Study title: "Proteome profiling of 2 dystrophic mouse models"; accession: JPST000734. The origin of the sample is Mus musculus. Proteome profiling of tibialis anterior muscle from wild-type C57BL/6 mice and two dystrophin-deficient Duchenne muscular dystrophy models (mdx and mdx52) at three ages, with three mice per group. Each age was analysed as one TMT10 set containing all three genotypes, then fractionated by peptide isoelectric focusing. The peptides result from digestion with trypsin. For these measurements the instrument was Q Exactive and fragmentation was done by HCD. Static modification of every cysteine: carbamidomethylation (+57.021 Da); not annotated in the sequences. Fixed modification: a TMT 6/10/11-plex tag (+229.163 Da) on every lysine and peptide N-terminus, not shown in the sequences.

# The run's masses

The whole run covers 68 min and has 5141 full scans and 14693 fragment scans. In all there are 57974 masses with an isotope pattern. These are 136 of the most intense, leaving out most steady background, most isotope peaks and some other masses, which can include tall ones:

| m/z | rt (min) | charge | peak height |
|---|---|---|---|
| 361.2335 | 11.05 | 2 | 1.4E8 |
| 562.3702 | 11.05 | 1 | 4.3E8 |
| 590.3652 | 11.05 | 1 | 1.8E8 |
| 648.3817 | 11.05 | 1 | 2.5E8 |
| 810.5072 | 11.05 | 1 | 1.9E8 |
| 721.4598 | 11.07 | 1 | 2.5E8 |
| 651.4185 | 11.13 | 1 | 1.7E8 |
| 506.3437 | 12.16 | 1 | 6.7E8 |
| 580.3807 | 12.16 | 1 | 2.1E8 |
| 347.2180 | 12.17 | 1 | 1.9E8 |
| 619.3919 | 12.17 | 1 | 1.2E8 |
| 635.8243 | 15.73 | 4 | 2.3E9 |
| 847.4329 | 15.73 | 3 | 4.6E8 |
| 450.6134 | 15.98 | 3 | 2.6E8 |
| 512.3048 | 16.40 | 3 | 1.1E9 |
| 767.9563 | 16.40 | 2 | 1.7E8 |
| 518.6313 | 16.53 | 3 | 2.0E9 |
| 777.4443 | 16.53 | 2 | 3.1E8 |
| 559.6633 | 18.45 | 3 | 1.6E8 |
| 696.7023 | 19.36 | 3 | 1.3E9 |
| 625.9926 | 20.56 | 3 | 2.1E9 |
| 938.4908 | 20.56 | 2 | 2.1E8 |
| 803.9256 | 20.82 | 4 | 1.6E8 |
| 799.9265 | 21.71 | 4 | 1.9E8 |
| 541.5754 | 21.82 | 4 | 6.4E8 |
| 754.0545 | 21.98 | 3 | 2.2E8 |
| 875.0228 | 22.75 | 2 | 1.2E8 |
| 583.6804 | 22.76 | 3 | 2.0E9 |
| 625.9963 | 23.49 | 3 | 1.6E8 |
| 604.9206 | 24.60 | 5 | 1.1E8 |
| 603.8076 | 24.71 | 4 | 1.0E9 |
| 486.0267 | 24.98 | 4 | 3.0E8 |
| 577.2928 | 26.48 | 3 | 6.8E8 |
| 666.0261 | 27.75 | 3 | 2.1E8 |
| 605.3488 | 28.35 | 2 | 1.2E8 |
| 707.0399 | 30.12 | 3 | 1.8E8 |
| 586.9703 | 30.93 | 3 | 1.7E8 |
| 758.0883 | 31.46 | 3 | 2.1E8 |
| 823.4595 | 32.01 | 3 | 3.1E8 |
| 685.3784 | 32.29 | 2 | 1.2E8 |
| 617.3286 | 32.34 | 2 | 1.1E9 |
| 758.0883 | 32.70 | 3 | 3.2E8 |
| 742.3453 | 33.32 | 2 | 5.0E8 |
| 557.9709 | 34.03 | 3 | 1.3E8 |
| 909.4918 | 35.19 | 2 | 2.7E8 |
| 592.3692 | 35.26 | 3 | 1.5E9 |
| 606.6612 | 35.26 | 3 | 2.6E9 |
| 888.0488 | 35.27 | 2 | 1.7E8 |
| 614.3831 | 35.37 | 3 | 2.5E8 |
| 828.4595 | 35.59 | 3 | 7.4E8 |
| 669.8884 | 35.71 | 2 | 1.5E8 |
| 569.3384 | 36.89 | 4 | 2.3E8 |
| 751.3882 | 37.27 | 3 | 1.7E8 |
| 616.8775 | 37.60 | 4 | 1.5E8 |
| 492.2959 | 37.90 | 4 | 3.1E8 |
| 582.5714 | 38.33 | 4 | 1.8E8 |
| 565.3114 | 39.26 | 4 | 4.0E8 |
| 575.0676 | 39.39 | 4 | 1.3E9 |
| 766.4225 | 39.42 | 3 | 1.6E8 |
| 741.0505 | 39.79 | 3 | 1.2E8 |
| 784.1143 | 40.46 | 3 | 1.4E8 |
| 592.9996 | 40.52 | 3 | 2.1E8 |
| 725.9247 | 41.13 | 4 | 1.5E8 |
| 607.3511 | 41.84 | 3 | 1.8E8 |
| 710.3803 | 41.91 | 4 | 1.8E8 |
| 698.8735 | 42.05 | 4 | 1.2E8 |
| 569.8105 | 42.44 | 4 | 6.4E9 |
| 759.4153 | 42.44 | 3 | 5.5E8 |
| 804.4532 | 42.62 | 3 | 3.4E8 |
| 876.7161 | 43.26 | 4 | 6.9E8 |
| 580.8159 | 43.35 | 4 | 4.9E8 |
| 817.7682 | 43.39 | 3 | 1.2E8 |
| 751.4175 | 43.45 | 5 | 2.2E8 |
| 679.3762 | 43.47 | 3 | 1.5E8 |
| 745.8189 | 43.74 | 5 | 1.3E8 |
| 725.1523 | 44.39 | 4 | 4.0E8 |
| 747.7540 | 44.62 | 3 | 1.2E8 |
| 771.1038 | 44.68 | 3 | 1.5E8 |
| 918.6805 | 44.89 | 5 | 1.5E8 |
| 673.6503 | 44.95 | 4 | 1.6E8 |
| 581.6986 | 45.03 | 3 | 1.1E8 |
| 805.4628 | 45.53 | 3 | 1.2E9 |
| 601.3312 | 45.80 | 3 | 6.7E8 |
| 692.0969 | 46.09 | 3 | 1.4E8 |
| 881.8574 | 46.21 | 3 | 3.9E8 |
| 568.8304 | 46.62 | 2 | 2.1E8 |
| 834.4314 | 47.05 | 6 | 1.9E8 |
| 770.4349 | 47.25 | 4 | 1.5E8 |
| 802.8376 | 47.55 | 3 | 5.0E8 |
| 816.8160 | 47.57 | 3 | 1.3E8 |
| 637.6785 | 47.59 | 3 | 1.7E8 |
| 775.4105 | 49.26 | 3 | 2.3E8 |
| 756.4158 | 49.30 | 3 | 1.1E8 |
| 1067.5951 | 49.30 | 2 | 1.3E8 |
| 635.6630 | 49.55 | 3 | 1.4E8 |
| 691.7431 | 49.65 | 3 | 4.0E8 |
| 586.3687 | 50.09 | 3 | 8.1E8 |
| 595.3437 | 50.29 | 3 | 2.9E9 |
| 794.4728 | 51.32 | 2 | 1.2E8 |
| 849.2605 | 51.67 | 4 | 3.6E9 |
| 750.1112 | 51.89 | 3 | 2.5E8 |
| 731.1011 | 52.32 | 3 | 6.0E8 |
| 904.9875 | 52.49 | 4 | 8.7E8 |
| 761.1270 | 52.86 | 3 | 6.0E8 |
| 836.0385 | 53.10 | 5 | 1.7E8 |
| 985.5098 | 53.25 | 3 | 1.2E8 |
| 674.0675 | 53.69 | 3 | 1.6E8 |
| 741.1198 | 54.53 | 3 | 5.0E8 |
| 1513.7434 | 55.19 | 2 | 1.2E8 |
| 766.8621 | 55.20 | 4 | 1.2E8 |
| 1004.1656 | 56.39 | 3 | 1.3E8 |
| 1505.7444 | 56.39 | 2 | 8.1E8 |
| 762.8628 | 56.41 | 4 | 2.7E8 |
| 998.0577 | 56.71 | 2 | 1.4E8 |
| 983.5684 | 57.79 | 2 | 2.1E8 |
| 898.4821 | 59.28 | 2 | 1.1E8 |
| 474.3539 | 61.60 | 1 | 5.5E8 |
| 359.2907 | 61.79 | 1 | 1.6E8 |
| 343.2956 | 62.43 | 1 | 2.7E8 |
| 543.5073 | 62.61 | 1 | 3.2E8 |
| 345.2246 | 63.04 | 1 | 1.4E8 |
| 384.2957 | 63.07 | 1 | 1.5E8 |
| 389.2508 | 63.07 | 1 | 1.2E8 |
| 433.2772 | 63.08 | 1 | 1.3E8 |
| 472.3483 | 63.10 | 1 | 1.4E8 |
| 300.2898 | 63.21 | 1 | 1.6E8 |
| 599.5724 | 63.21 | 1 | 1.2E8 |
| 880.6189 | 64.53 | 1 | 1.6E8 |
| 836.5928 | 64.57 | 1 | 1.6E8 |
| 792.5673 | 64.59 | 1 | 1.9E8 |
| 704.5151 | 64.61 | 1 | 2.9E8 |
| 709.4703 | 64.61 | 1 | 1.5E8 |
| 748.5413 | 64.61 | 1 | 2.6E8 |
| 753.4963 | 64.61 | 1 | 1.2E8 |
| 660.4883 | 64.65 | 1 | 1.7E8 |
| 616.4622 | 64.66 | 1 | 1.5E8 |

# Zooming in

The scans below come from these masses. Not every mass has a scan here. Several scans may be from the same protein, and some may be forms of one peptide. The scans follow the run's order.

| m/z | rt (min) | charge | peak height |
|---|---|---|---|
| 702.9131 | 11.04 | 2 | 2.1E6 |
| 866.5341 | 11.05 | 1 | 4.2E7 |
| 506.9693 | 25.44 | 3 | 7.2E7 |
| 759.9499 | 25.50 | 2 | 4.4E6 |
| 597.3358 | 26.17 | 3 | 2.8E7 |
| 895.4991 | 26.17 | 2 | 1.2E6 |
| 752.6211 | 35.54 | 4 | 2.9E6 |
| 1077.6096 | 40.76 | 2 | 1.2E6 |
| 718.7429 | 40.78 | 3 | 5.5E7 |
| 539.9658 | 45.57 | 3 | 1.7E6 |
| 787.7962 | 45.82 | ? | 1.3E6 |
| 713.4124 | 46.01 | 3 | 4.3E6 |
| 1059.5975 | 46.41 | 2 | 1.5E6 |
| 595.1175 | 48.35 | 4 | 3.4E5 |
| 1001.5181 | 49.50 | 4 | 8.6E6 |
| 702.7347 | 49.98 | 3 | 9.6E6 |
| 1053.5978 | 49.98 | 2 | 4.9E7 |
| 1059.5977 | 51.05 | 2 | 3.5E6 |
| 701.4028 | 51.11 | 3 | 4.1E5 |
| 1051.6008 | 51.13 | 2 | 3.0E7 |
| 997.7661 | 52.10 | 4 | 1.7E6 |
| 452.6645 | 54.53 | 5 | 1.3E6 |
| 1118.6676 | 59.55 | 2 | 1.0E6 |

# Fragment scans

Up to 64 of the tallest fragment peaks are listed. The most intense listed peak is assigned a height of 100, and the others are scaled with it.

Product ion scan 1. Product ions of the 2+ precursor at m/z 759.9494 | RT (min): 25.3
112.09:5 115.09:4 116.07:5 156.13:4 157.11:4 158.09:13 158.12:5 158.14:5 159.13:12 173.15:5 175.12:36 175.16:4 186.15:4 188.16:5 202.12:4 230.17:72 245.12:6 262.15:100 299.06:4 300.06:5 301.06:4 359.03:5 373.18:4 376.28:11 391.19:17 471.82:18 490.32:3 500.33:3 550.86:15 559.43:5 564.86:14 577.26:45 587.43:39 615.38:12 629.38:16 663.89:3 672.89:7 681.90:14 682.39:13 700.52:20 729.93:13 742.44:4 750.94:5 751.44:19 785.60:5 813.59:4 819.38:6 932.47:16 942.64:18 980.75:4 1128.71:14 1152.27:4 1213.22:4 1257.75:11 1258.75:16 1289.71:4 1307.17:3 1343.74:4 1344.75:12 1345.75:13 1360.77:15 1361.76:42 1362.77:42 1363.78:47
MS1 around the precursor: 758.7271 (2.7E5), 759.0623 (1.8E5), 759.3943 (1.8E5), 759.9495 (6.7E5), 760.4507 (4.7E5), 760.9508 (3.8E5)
Assignments: 112.09 R-NH3 immonium; 157.11 y1-H2O; 158.09 y1-NH3; 175.12 y1; 230.17 cleaved tag; 245.12 y2-NH3; 262.15 y2; 373.18 y3-H2O; 391.19 y3; 471.82 b4++; 500.33 b5++; 559.43 a1; 564.86 b6++; 577.26 y5; 587.43 b1; 629.38 b7++; 663.89 b8-H2O++; 672.89 b8++; 700.52 b2; 750.94 parent-H2O++; 751.44 parent-NH3++; 785.60 a3; 813.59 b3; 819.38 y7; 932.47 y8; 942.64 b4; 1128.71 b6; 1257.75 b7; 1258.75 b7 M+1
Best match: KLLEGEESR (confident)
Protein: Desmin (Des, P31001) (or a close relative)

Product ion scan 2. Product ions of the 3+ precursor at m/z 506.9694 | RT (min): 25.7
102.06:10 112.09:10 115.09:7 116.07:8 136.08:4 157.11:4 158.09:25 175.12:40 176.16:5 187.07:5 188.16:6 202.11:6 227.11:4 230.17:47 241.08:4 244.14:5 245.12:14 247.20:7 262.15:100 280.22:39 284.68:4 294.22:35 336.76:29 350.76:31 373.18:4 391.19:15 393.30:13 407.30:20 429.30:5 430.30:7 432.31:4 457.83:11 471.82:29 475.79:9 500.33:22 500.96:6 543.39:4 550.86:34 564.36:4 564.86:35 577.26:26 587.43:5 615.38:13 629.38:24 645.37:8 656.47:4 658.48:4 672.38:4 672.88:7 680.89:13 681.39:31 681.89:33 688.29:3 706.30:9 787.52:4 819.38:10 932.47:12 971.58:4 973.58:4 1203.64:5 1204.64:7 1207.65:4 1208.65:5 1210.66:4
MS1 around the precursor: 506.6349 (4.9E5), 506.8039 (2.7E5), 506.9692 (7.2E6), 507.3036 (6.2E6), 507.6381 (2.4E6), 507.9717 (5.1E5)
Same neutral mass as scan 1, at another charge and at about the same time. Recurring here: that scan's b6++, b7++, y1, y2, y3, y5, y7 and y8.
Assignments: 102.06 E immonium; 112.09 R-NH3 immonium; 157.11 y1-H2O; 158.09 y1-NH3; 175.12 y1; 187.07 internal EG; 230.17 cleaved tag; 244.14 y2-H2O; 245.12 y2-NH3; 262.15 y2; 294.22 b1++; 350.76 b2++; 373.18 y3-H2O; 391.19 y3; 407.30 b3++; 471.82 b4++; 500.33 b5++; 500.96 parent-H2O+++; 564.86 b6++; 577.26 y5; 587.43 b1; 629.38 b7++; 688.29 y6-H2O; 706.30 y6; 819.38 y7; 932.47 y8
Best match: KLLEGEESR (confident)
Protein: Desmin (Des, P31001) (or a close relative)

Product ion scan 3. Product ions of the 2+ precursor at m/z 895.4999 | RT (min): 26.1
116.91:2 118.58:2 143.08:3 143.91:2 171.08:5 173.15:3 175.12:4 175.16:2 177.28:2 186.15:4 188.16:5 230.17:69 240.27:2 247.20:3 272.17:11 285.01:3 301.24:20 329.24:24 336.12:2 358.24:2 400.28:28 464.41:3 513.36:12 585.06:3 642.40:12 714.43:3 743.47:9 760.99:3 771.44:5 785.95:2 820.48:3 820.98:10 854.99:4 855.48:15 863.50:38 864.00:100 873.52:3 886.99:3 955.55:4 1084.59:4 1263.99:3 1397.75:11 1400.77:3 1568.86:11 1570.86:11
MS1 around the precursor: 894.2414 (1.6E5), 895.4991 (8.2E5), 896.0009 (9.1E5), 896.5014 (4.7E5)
Assignments: 175.12 y1; 230.17 cleaved tag; 272.17 y2; 301.24 a1; 329.24 b1; 400.28 b2; 513.36 b3; 642.40 b4; 743.47 y4; 771.44 b5; 855.48 y5-NH3; 863.50 parent-CH4SO++; 886.99 parent-NH3++; 955.55 y6-CH4SO; 1397.75 y10-CH4SO
Best match: VALEEM(ox)ENKPR (confident)
Protein: E3 ubiquitin-protein ligase UBR4 (Ubr4, A2AN08)

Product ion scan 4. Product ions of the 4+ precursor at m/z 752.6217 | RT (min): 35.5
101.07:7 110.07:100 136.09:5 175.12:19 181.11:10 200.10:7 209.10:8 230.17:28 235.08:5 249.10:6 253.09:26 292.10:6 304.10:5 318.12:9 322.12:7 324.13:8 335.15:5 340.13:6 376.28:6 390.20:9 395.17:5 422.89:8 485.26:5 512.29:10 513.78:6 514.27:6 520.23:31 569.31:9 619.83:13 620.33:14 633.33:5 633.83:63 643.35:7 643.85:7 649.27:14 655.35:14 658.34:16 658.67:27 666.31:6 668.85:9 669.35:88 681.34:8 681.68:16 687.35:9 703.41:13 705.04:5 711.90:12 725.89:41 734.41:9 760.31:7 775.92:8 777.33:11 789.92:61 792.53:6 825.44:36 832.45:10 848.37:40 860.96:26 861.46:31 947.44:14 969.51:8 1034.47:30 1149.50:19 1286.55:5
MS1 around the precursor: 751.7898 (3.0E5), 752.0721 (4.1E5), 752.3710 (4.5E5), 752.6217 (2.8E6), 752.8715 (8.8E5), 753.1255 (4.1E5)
Assignments: 101.07 Q immonium; 110.07 H immonium; 175.12 y1; 181.11 internal AH-CO; 200.10 internal QA; 209.10 internal AH; 230.17 cleaved tag; 253.09 internal HD; 318.12 y2-NH3; 322.12 internal HDS-H2O; 324.13 internal AHD; 335.15 y2; 340.13 internal HDS; 390.20 b1; 395.17 internal AAHD; 512.29 b4++; 520.23 y4; 569.31 b5++; 633.83 b6++; 649.27 y5; 658.34 b13+++; 658.67 b13+++ M+1; 666.31 b3; 669.35 b7++; 687.35 b14+++; 725.89 b8++; 760.31 y6-NH3; 777.33 y6; 789.92 b9++; 825.44 b10++; 848.37 y7; 860.96 b11++; 861.46 b11++ M+1; 947.44 y8; 1034.47 y9; 1149.50 y10; 1286.55 y11
Best match: CFEKNEAIQAAHDSVAQEGQCR selected as M+1 (confident)
Protein: Ubiquitin carboxyl-terminal hydrolase isozyme L1 (Uchl1, Q9R0P9)

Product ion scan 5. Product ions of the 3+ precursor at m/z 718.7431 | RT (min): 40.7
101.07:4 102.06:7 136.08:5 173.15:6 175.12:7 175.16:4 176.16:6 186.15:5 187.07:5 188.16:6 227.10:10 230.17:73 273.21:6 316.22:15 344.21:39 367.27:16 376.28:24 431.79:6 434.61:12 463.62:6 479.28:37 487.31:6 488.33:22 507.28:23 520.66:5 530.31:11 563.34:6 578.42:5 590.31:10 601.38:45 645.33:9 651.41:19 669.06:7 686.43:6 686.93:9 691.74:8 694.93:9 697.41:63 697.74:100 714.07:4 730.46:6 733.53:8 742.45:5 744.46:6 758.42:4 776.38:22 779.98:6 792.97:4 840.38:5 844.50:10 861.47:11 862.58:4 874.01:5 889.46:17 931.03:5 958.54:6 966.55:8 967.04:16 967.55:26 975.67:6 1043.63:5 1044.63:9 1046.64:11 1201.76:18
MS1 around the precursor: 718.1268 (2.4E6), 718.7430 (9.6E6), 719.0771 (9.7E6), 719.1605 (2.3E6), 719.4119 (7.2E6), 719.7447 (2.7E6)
Assignments: 102.06 E immonium; 136.08 Y immonium; 230.17 cleaved tag; 316.22 a1; 344.21 b1; 367.27 y2++; 376.28 y1; 431.79 y3++; 479.28 a2; 488.33 y4++; 507.28 b2; 590.31 b3-CH4SO; 601.38 y6++; 686.43 y8++; 686.93 y8++ M+1; 697.41 parent-CH4SO+++; 697.74 parent-CH4SO+++ M+1; 733.53 y2; 742.45 y9-NH3++; 776.38 b5-CH4SO; 840.38 b5; 862.58 y3; 889.46 b6-CH4SO; 975.67 y4; 1201.76 y6
Best match: NYM(ox)EGLPELEKK (confident)
Protein: Mitogen-activated protein kinase 12 (Mapk12, O08911)

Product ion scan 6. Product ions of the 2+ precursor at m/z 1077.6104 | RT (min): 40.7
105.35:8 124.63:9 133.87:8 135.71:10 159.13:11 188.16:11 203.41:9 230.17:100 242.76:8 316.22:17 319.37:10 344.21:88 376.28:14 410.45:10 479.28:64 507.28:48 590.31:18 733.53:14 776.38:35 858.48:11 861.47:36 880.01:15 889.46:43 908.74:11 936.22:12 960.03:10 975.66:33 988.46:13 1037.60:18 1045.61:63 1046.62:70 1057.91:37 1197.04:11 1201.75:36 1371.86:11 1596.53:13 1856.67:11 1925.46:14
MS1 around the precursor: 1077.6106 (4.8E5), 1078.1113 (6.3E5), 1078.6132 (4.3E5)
Same neutral mass as scan 5, at another charge and at about the same time. Shared peaks include scan 5's b1, b2, y1, y2, y4 and y6.
Assignments: 230.17 cleaved tag; 316.22 a1; 344.21 b1; 376.28 y1; 479.28 a2; 507.28 b2; 590.31 b3-CH4SO; 733.53 y2; 776.38 b5-CH4SO; 889.46 b6-CH4SO; 975.66 y4; 1045.61 parent-CH4SO++; 1201.75 y6; 1371.86 y8
Best match: NYM(ox)EGLPELEKK (confident)
Protein: Mitogen-activated protein kinase 12 (Mapk12, O08911)

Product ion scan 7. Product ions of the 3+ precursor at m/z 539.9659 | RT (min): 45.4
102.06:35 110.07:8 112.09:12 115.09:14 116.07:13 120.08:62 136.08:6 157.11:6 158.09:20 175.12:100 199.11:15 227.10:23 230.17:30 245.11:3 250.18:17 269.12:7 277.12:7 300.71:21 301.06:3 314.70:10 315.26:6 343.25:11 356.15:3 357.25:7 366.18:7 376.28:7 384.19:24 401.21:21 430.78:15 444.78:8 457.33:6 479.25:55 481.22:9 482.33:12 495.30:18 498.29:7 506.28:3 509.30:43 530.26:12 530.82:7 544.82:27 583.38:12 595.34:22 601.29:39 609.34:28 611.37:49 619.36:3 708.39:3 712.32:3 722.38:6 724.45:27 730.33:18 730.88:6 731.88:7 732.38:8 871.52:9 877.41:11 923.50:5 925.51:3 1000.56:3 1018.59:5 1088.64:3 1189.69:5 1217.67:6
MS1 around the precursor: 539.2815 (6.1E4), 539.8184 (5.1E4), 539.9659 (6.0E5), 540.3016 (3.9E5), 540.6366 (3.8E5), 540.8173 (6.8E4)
Assignments: none
Best match: no peptide assigned

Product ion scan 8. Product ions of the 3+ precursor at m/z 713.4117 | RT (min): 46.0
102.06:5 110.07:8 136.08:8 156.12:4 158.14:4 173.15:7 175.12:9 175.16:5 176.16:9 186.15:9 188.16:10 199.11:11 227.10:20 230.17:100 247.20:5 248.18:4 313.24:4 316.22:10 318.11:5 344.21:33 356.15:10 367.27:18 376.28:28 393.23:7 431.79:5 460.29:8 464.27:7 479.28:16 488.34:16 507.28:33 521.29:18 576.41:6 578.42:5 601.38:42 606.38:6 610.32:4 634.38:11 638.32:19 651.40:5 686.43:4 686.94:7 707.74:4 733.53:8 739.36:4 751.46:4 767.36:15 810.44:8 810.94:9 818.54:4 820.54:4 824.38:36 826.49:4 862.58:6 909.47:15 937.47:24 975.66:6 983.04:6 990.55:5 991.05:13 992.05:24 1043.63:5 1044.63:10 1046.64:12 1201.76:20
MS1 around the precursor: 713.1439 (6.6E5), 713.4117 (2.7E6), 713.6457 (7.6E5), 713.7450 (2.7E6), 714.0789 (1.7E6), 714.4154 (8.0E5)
Compared with scan 6, the neutral mass is about 15.99 Da lighter. Shared peaks include that scan's b1, b2, y1, y2, y4 and y6.
Assignments: 102.06 E immonium; 136.08 Y immonium; 199.11 internal PE-CO; 227.10 internal PE; 230.17 cleaved tag; 316.22 a1; 318.11 internal MEG; 344.21 b1; 367.27 y2++; 376.28 y1; 431.79 y3++; 479.28 a2; 488.34 y4++; 507.28 b2; 601.38 y6++; 610.32 a3; 638.32 b3; 686.43 y8++; 686.94 y8++ M+1; 707.74 parent-NH3+++; 733.53 y2; 739.36 a4; 767.36 b4; 824.38 b5; 826.49 internal PELEK; 862.58 y3; 909.47 a6; 937.47 b6; 975.66 y4; 1201.76 y6
Best match: NYMEGLPELEKK (confident)
Protein: Mitogen-activated protein kinase 12 (Mapk12, O08911)

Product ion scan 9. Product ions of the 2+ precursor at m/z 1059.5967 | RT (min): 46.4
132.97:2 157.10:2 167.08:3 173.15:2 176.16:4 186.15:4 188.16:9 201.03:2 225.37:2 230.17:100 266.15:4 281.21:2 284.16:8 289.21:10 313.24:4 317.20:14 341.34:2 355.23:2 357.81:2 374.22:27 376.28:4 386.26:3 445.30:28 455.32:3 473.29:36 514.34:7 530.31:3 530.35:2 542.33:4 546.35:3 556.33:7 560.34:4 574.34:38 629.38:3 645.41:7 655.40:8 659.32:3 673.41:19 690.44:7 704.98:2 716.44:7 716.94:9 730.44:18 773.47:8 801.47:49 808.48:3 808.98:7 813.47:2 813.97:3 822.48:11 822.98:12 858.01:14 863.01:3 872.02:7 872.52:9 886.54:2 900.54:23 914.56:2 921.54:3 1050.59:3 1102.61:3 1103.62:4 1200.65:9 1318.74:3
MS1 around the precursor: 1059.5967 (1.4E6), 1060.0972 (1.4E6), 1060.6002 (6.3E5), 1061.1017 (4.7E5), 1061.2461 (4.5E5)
Assignments: 157.10 internal GV; 230.17 cleaved tag; 266.15 internal PSV-H2O; 284.16 internal PSV; 289.21 a1; 317.20 b1; 374.22 b2; 445.30 a3; 455.32 internal KP; 473.29 b3; 546.35 a4; 556.33 b4-H2O; 560.34 internal W(ox)K; 574.34 b4; 645.41 a5; 655.40 b5-H2O; 659.32 y6; 673.41 b5; 730.44 b9++; 773.47 a6; 801.47 b6; 813.47 b11-H2O++; 813.97 b11-NH3++; 822.48 b11++; 822.98 b11++ M+1; 863.01 b12-H2O++; 872.02 b12++; 872.52 b12++ M+1; 900.54 b7; 921.54 b13++; 1050.59 parent-H2O++; 1102.61 b8; 1200.65 y8-H2O
Best match: SGVTVQVW(ox)KPSVVEE (probable)
Protein: Synaptopodin-2 (Synpo2, Q91YE8)

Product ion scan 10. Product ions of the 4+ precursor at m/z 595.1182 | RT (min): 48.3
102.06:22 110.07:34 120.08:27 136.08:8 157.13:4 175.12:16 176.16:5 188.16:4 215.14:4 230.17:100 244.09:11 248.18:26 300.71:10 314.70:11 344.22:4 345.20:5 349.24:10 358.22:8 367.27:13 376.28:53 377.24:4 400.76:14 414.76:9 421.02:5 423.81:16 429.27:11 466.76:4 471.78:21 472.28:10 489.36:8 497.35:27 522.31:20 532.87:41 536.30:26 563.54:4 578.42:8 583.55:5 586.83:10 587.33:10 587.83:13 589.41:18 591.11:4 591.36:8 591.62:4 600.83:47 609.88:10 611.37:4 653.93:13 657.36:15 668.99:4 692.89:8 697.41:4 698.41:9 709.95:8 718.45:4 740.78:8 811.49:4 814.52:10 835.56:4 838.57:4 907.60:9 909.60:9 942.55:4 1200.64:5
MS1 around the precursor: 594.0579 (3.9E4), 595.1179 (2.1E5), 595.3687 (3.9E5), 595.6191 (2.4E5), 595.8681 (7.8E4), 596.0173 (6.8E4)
Assignments: 102.06 E immonium; 120.08 F immonium; 230.17 cleaved tag; 244.09 internal NE; 314.70 b3++; 358.22 b4++; 367.27 y2++; 376.28 y1; 414.76 b5++; 423.81 y3++; 471.78 b6++; 497.35 y4++; 532.87 y5++; 536.30 b7++; 589.41 y6++; 600.83 b8++; 611.37 b3-NH3; 653.93 y7++; 657.36 b9++; 692.89 b10++; 698.41 b4-NH3; 718.45 y8++; 811.49 b5-NH3; 942.55 b6; 1200.64 b8
Best match: RIESLNEEIAFLKK (confident)
Protein: Desmin (Des, P31001)

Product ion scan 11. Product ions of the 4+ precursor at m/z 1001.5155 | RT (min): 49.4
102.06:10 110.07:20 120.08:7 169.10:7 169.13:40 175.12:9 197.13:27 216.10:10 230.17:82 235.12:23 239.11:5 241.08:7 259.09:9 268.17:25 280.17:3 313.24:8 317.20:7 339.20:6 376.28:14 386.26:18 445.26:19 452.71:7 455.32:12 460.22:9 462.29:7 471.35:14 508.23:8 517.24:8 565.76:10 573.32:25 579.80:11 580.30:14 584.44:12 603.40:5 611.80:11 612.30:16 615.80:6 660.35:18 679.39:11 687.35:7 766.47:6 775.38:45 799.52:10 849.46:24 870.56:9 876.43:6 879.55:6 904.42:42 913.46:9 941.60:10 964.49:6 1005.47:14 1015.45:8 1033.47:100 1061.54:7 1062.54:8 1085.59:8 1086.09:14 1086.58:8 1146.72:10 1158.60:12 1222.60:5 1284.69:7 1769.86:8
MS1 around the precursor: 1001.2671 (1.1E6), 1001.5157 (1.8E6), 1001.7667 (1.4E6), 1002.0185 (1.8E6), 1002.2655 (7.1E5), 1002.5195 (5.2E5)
Assignments: 102.06 E immonium; 110.07 H immonium; 120.08 F immonium; 175.12 y1; 230.17 cleaved tag; 268.17 internal PVA; 317.20 b1; 339.20 internal PVAA; 445.26 b2; 573.32 b3; 579.80 y10-CH4SO++; 580.30 y10-CH4SO++ M+1; 584.44 internal LLK; 611.80 y10++; 612.30 y10++ M+1; 660.35 b4; 679.39 y5; 775.38 b5; 849.46 y7-CH4SO; 876.43 a6; 904.42 b6; 913.46 y7; 964.49 y8-CH4SO; 1005.47 a7; 1015.45 b7-H2O; 1033.47 b7; 1061.54 y9-CH4SO; 1062.54 y9-CH4SO M+1; 1085.59 b16++; 1086.09 b16++ M+1; 1158.60 y10-CH4SO; 1222.60 y10
Best match: SQQSDEEPVAASQLLKPHTTSSPPDM(ox)SPFFLR selected as M+1 (probable)
Protein: E3 ubiquitin-protein ligase UBR4 (Ubr4, A2AN08)

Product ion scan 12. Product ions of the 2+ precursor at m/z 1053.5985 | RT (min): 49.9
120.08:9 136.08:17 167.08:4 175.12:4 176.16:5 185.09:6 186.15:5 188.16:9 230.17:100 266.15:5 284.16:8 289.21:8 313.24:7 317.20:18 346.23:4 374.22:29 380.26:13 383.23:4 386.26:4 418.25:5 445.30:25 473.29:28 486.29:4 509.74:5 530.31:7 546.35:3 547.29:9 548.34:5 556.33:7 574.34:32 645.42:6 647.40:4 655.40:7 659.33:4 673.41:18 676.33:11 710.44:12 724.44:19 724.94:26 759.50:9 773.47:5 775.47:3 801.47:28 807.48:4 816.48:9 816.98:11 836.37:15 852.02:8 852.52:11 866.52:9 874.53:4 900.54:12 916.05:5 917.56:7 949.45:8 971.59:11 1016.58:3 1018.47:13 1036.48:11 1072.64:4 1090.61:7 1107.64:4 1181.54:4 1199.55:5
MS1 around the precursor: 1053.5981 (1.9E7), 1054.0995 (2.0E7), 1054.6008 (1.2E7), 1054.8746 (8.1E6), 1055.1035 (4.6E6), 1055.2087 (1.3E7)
Compared with scan 9, this peptide measures about 12.00 Da lighter. Recurring here: scan 9's b1, b2, b3, b4, b5, b6, b7 and y6. Moved by the same mass, divided by the ion's charge: scan 9's b8 to 1090.61, b9++ to 724.44, b11++ to 816.48.
Assignments: 230.17 cleaved tag; 266.15 internal PSV-H2O; 284.16 internal PSV; 289.21 a1; 317.20 b1; 346.23 a2; 374.22 b2; 383.23 internal PSVV; 445.30 a3; 473.29 b3; 546.35 a4; 556.33 b4-H2O; 574.34 b4; 645.42 a5; 647.40 internal VW(kyn)K; 655.40 b5-H2O; 659.33 y6; 673.41 b5; 724.44 b9++; 724.94 b9++ M+1; 773.47 a6; 775.47 internal QVW(kyn)K; 801.47 b6; 807.48 b11-H2O++; 816.48 b11++; 816.98 b11++ M+1; 900.54 b7; 1016.58 y7; 1090.61 b8
Best match: SGVTVQVW(kyn)KPSVVEE (probable)
Protein: Synaptopodin-2 (Synpo2, Q91YE8)

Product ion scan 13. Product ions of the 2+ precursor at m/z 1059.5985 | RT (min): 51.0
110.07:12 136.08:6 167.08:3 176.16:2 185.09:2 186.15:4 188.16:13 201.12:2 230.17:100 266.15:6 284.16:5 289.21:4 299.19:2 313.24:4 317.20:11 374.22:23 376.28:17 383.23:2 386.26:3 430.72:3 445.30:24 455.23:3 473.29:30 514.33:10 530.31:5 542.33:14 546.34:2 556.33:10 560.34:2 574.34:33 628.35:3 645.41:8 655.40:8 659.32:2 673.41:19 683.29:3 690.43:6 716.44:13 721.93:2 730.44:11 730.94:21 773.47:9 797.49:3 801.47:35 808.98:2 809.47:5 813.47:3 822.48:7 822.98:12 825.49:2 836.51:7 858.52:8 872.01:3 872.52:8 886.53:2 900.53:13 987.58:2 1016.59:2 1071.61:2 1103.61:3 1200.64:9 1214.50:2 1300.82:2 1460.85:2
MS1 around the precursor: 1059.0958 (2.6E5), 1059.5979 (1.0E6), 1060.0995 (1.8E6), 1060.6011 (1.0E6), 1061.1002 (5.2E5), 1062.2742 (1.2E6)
Same precursor as scan 9, but 5 min later. The peaks in common include that scan's b4, b5, b6, b7, b9++, b11++, b12++ and y6.
Assignments: 167.08 internal PS-H2O; 185.09 internal PS; 201.12 internal VT; 230.17 cleaved tag; 266.15 internal PSV-H2O; 284.16 internal PSV; 289.21 a1; 317.20 b1; 374.22 b2; 383.23 internal PSVV; 445.30 a3; 473.29 b3; 546.34 a4; 556.33 b4-H2O; 560.34 internal W(ox)K; 574.34 b4; 645.41 a5; 655.40 b5-H2O; 659.32 y6; 673.41 b5; 730.44 b9++; 773.47 a6; 801.47 b6; 813.47 b11-H2O++; 822.48 b11++; 822.98 b11++ M+1; 872.01 b12++; 900.53 b7; 1016.59 y7; 1200.64 y8-H2O
Best match: SGVTVQVW(ox)KPSVVEE (likely)
Protein: Synaptopodin-2 (Synpo2, Q91YE8), if the peptide is right

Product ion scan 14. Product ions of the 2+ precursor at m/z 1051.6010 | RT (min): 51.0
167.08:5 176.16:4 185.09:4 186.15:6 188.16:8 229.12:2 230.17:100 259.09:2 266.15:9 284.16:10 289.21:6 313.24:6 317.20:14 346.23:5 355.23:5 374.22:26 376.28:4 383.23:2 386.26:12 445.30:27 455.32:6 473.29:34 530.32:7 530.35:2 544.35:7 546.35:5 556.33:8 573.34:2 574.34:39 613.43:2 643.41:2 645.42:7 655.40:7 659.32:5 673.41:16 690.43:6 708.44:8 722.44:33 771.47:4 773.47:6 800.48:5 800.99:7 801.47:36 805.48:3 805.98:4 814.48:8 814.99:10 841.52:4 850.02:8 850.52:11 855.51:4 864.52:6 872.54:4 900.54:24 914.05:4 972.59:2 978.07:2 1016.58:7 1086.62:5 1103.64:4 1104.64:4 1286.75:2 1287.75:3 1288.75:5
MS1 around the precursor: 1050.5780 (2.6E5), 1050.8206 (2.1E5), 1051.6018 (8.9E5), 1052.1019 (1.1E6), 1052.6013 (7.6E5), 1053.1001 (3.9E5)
Relative to scan 12, this peptide measures about 3.99 Da lighter. Recurring here: scan 12's b2, b3, b4, b5, b6, b7, y6 and y7. Moved by the same mass, divided by the ion's charge: that scan's b8 to 1086.62, b9++ to 722.44, b11++ to 814.48.
Assignments: 167.08 internal PS-H2O; 185.09 internal PS; 229.12 internal VE; 230.17 cleaved tag; 259.09 y2-H2O; 266.15 internal PSV-H2O; 284.16 internal PSV; 289.21 a1; 317.20 b1; 346.23 a2; 374.22 b2; 383.23 internal PSVV; 445.30 a3; 455.32 internal KP; 473.29 b3; 544.35 internal WK; 546.35 a4; 556.33 b4-H2O; 574.34 b4; 643.41 internal VWK; 645.42 a5; 655.40 b5-H2O; 659.32 y6; 673.41 b5; 722.44 b9++; 771.47 internal QVWK; 773.47 a6; 801.47 b6; 805.48 b11-H2O++; 805.98 b11-NH3++; 814.48 b11++; 814.99 b11++ M+1; 855.51 b12-NH3++; 872.54 a7; 900.54 b7; 978.07 b14++; 1016.58 y7; 1086.62 b8
Best match: SGVTVQVWKPSVVEE (confident)
Protein: Synaptopodin-2 (Synpo2, Q91YE8)

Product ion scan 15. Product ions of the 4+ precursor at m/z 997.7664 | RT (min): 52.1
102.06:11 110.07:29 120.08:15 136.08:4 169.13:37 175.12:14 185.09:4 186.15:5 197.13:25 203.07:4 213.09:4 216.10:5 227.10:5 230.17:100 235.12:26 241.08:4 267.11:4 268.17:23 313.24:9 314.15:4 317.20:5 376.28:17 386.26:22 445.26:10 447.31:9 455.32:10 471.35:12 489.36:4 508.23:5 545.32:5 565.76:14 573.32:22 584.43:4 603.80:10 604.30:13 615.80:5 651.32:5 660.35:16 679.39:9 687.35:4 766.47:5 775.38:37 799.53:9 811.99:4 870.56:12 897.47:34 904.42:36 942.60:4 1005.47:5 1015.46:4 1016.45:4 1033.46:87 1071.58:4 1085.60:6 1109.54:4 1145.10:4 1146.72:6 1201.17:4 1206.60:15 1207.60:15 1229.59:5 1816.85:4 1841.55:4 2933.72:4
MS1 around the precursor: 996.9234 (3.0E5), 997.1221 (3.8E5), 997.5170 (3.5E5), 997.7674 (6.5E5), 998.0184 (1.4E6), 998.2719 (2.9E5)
Assignments: 102.06 E immonium; 110.07 H immonium; 120.08 F immonium; 169.13 internal PV-CO; 175.12 y1; 185.09 internal SP; 197.13 internal PV; 203.07 internal SD; 213.09 internal PD; 216.10 internal QS; 227.10 internal EP; 230.17 cleaved tag; 235.12 internal PH; 268.17 internal PVA; 317.20 b1; 445.26 b2; 455.32 internal KP; 471.35 internal LK; 545.32 a3; 573.32 b3; 584.43 internal LLK; 603.80 y10++; 604.30 y10++ M+1; 660.35 b4; 679.39 y5; 775.38 b5; 897.47 y7; 904.42 b6; 1005.47 a7; 1015.46 b7-H2O; 1033.46 b7; 1085.60 b16++; 1109.54 y9; 1206.60 y10; 1207.60 y10 M+1; 1229.59 b9
Best match: SQQSDEEPVAASQLLKPHTTSSPPDMSPFFLR selected as M+2 (probable)
Protein: E3 ubiquitin-protein ligase UBR4 (Ubr4, A2AN08)

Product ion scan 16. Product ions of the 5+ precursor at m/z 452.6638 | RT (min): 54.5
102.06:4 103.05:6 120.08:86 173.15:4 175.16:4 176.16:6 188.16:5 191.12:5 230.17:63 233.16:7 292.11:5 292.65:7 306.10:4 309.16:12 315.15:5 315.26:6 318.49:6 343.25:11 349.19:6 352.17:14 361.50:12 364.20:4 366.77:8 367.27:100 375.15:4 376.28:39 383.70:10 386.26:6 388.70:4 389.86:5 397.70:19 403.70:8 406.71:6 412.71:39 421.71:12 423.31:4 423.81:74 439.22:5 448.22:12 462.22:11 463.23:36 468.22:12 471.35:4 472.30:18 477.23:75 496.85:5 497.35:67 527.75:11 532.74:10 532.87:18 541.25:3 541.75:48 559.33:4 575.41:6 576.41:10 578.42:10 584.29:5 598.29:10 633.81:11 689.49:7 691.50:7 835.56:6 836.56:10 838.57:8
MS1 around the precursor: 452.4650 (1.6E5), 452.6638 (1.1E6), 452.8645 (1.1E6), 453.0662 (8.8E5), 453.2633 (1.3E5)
Assignments: none
Best match: no peptide assigned

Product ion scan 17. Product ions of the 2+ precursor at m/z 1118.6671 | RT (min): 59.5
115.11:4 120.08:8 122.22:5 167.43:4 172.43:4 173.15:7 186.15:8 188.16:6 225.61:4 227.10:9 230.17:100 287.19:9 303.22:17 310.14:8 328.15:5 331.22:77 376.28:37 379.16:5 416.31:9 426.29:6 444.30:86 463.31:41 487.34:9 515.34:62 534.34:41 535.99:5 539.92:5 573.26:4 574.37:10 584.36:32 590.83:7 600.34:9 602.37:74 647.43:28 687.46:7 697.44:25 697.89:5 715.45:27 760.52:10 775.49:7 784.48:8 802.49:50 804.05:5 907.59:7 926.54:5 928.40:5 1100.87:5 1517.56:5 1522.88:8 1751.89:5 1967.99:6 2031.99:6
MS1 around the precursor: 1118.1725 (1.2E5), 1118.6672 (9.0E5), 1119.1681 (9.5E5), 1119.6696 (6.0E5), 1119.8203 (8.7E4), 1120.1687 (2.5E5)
Assignments: 120.08 F immonium; 227.10 internal PE; 230.17 cleaved tag; 303.22 a1; 310.14 internal PET-H2O; 328.15 internal PET; 331.22 b1; 376.28 y1; 416.31 a2; 426.29 b2-H2O; 444.30 b2; 463.31 y2; 487.34 a3; 515.34 b3; 534.34 y3; 574.37 a4; 584.36 b4-H2O; 602.37 b4; 647.43 y4; 687.46 a5; 697.44 b5-H2O; 715.45 b5; 760.52 y5; 784.48 b6-H2O; 802.49 b6; 907.59 y6
Best match: TLASLSPETSLFIIASK (confident)
Protein: Glucose-6-phosphate isomerase (Gpi, P06745)

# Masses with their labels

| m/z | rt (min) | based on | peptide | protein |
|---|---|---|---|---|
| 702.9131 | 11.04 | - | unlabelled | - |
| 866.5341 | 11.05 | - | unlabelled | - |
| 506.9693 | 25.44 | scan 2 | KLLEGEESR | Des (or a close relative) |
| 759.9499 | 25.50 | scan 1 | KLLEGEESR | Des (or a close relative) |
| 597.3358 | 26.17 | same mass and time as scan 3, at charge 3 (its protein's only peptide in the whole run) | VALEEM(ox)ENKPR | Ubr4 (rests on one peptide) |
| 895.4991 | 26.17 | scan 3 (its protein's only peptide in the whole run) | VALEEM(ox)ENKPR | Ubr4 (rests on one peptide) |
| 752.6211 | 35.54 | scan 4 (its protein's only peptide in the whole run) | CFEKNEAIQAAHDSVAQEGQCR selected as M+1 | Uchl1 (rests on one peptide) |
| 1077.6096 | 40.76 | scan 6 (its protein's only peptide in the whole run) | NYM(ox)EGLPELEKK | Mapk12 (rests on one peptide) |
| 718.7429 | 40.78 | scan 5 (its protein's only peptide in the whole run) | NYM(ox)EGLPELEKK | Mapk12 (rests on one peptide) |
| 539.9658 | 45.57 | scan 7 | unlabelled | - |
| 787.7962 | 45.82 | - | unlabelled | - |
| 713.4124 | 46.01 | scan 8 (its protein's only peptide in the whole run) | NYMEGLPELEKK | Mapk12 (rests on one peptide) |
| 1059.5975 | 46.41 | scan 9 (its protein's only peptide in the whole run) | SGVTVQVW(ox)KPSVVEE | Synpo2 (rests on one peptide) |
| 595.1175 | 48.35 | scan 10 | RIESLNEEIAFLKK | Des |
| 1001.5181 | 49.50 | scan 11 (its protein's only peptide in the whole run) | SQQSDEEPVAASQLLKPHTTSSPPDM(ox)SPFFLR selected as M+1 | Ubr4 (rests on one peptide) |
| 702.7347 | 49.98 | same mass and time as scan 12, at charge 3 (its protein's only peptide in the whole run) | SGVTVQVW(kyn)KPSVVEE | Synpo2 (rests on one peptide) |
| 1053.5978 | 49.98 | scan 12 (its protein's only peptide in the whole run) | SGVTVQVW(kyn)KPSVVEE | Synpo2 (rests on one peptide) |
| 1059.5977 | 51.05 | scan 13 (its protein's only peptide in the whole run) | SGVTVQVW(ox)KPSVVEE (uncertain) | Synpo2, if the peptide is right (rests on one peptide) |
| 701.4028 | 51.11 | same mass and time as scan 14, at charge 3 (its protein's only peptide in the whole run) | SGVTVQVWKPSVVEE | Synpo2 (rests on one peptide) |
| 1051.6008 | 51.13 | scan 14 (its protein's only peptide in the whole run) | SGVTVQVWKPSVVEE | Synpo2 (rests on one peptide) |
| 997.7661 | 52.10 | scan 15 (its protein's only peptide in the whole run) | SQQSDEEPVAASQLLKPHTTSSPPDMSPFFLR selected as M+2 | Ubr4 (rests on one peptide) |
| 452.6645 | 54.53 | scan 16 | unlabelled | - |
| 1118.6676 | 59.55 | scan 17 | TLASLSPETSLFIIASK | Gpi |

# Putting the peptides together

- Scans 1, 2 and 10: 2 peptides of Desmin (Des, P31001). These scans cover residues 227-240 and 406-414 of its 469 residues. 1 of the peptides could also come from a close relative.
- Scans 3, 11 and 15: 2 peptides of E3 ubiquitin-protein ligase UBR4 (Ubr4, A2AN08). These scans cover residues 3108-3139 and 4859-4869 of its 5180 residues.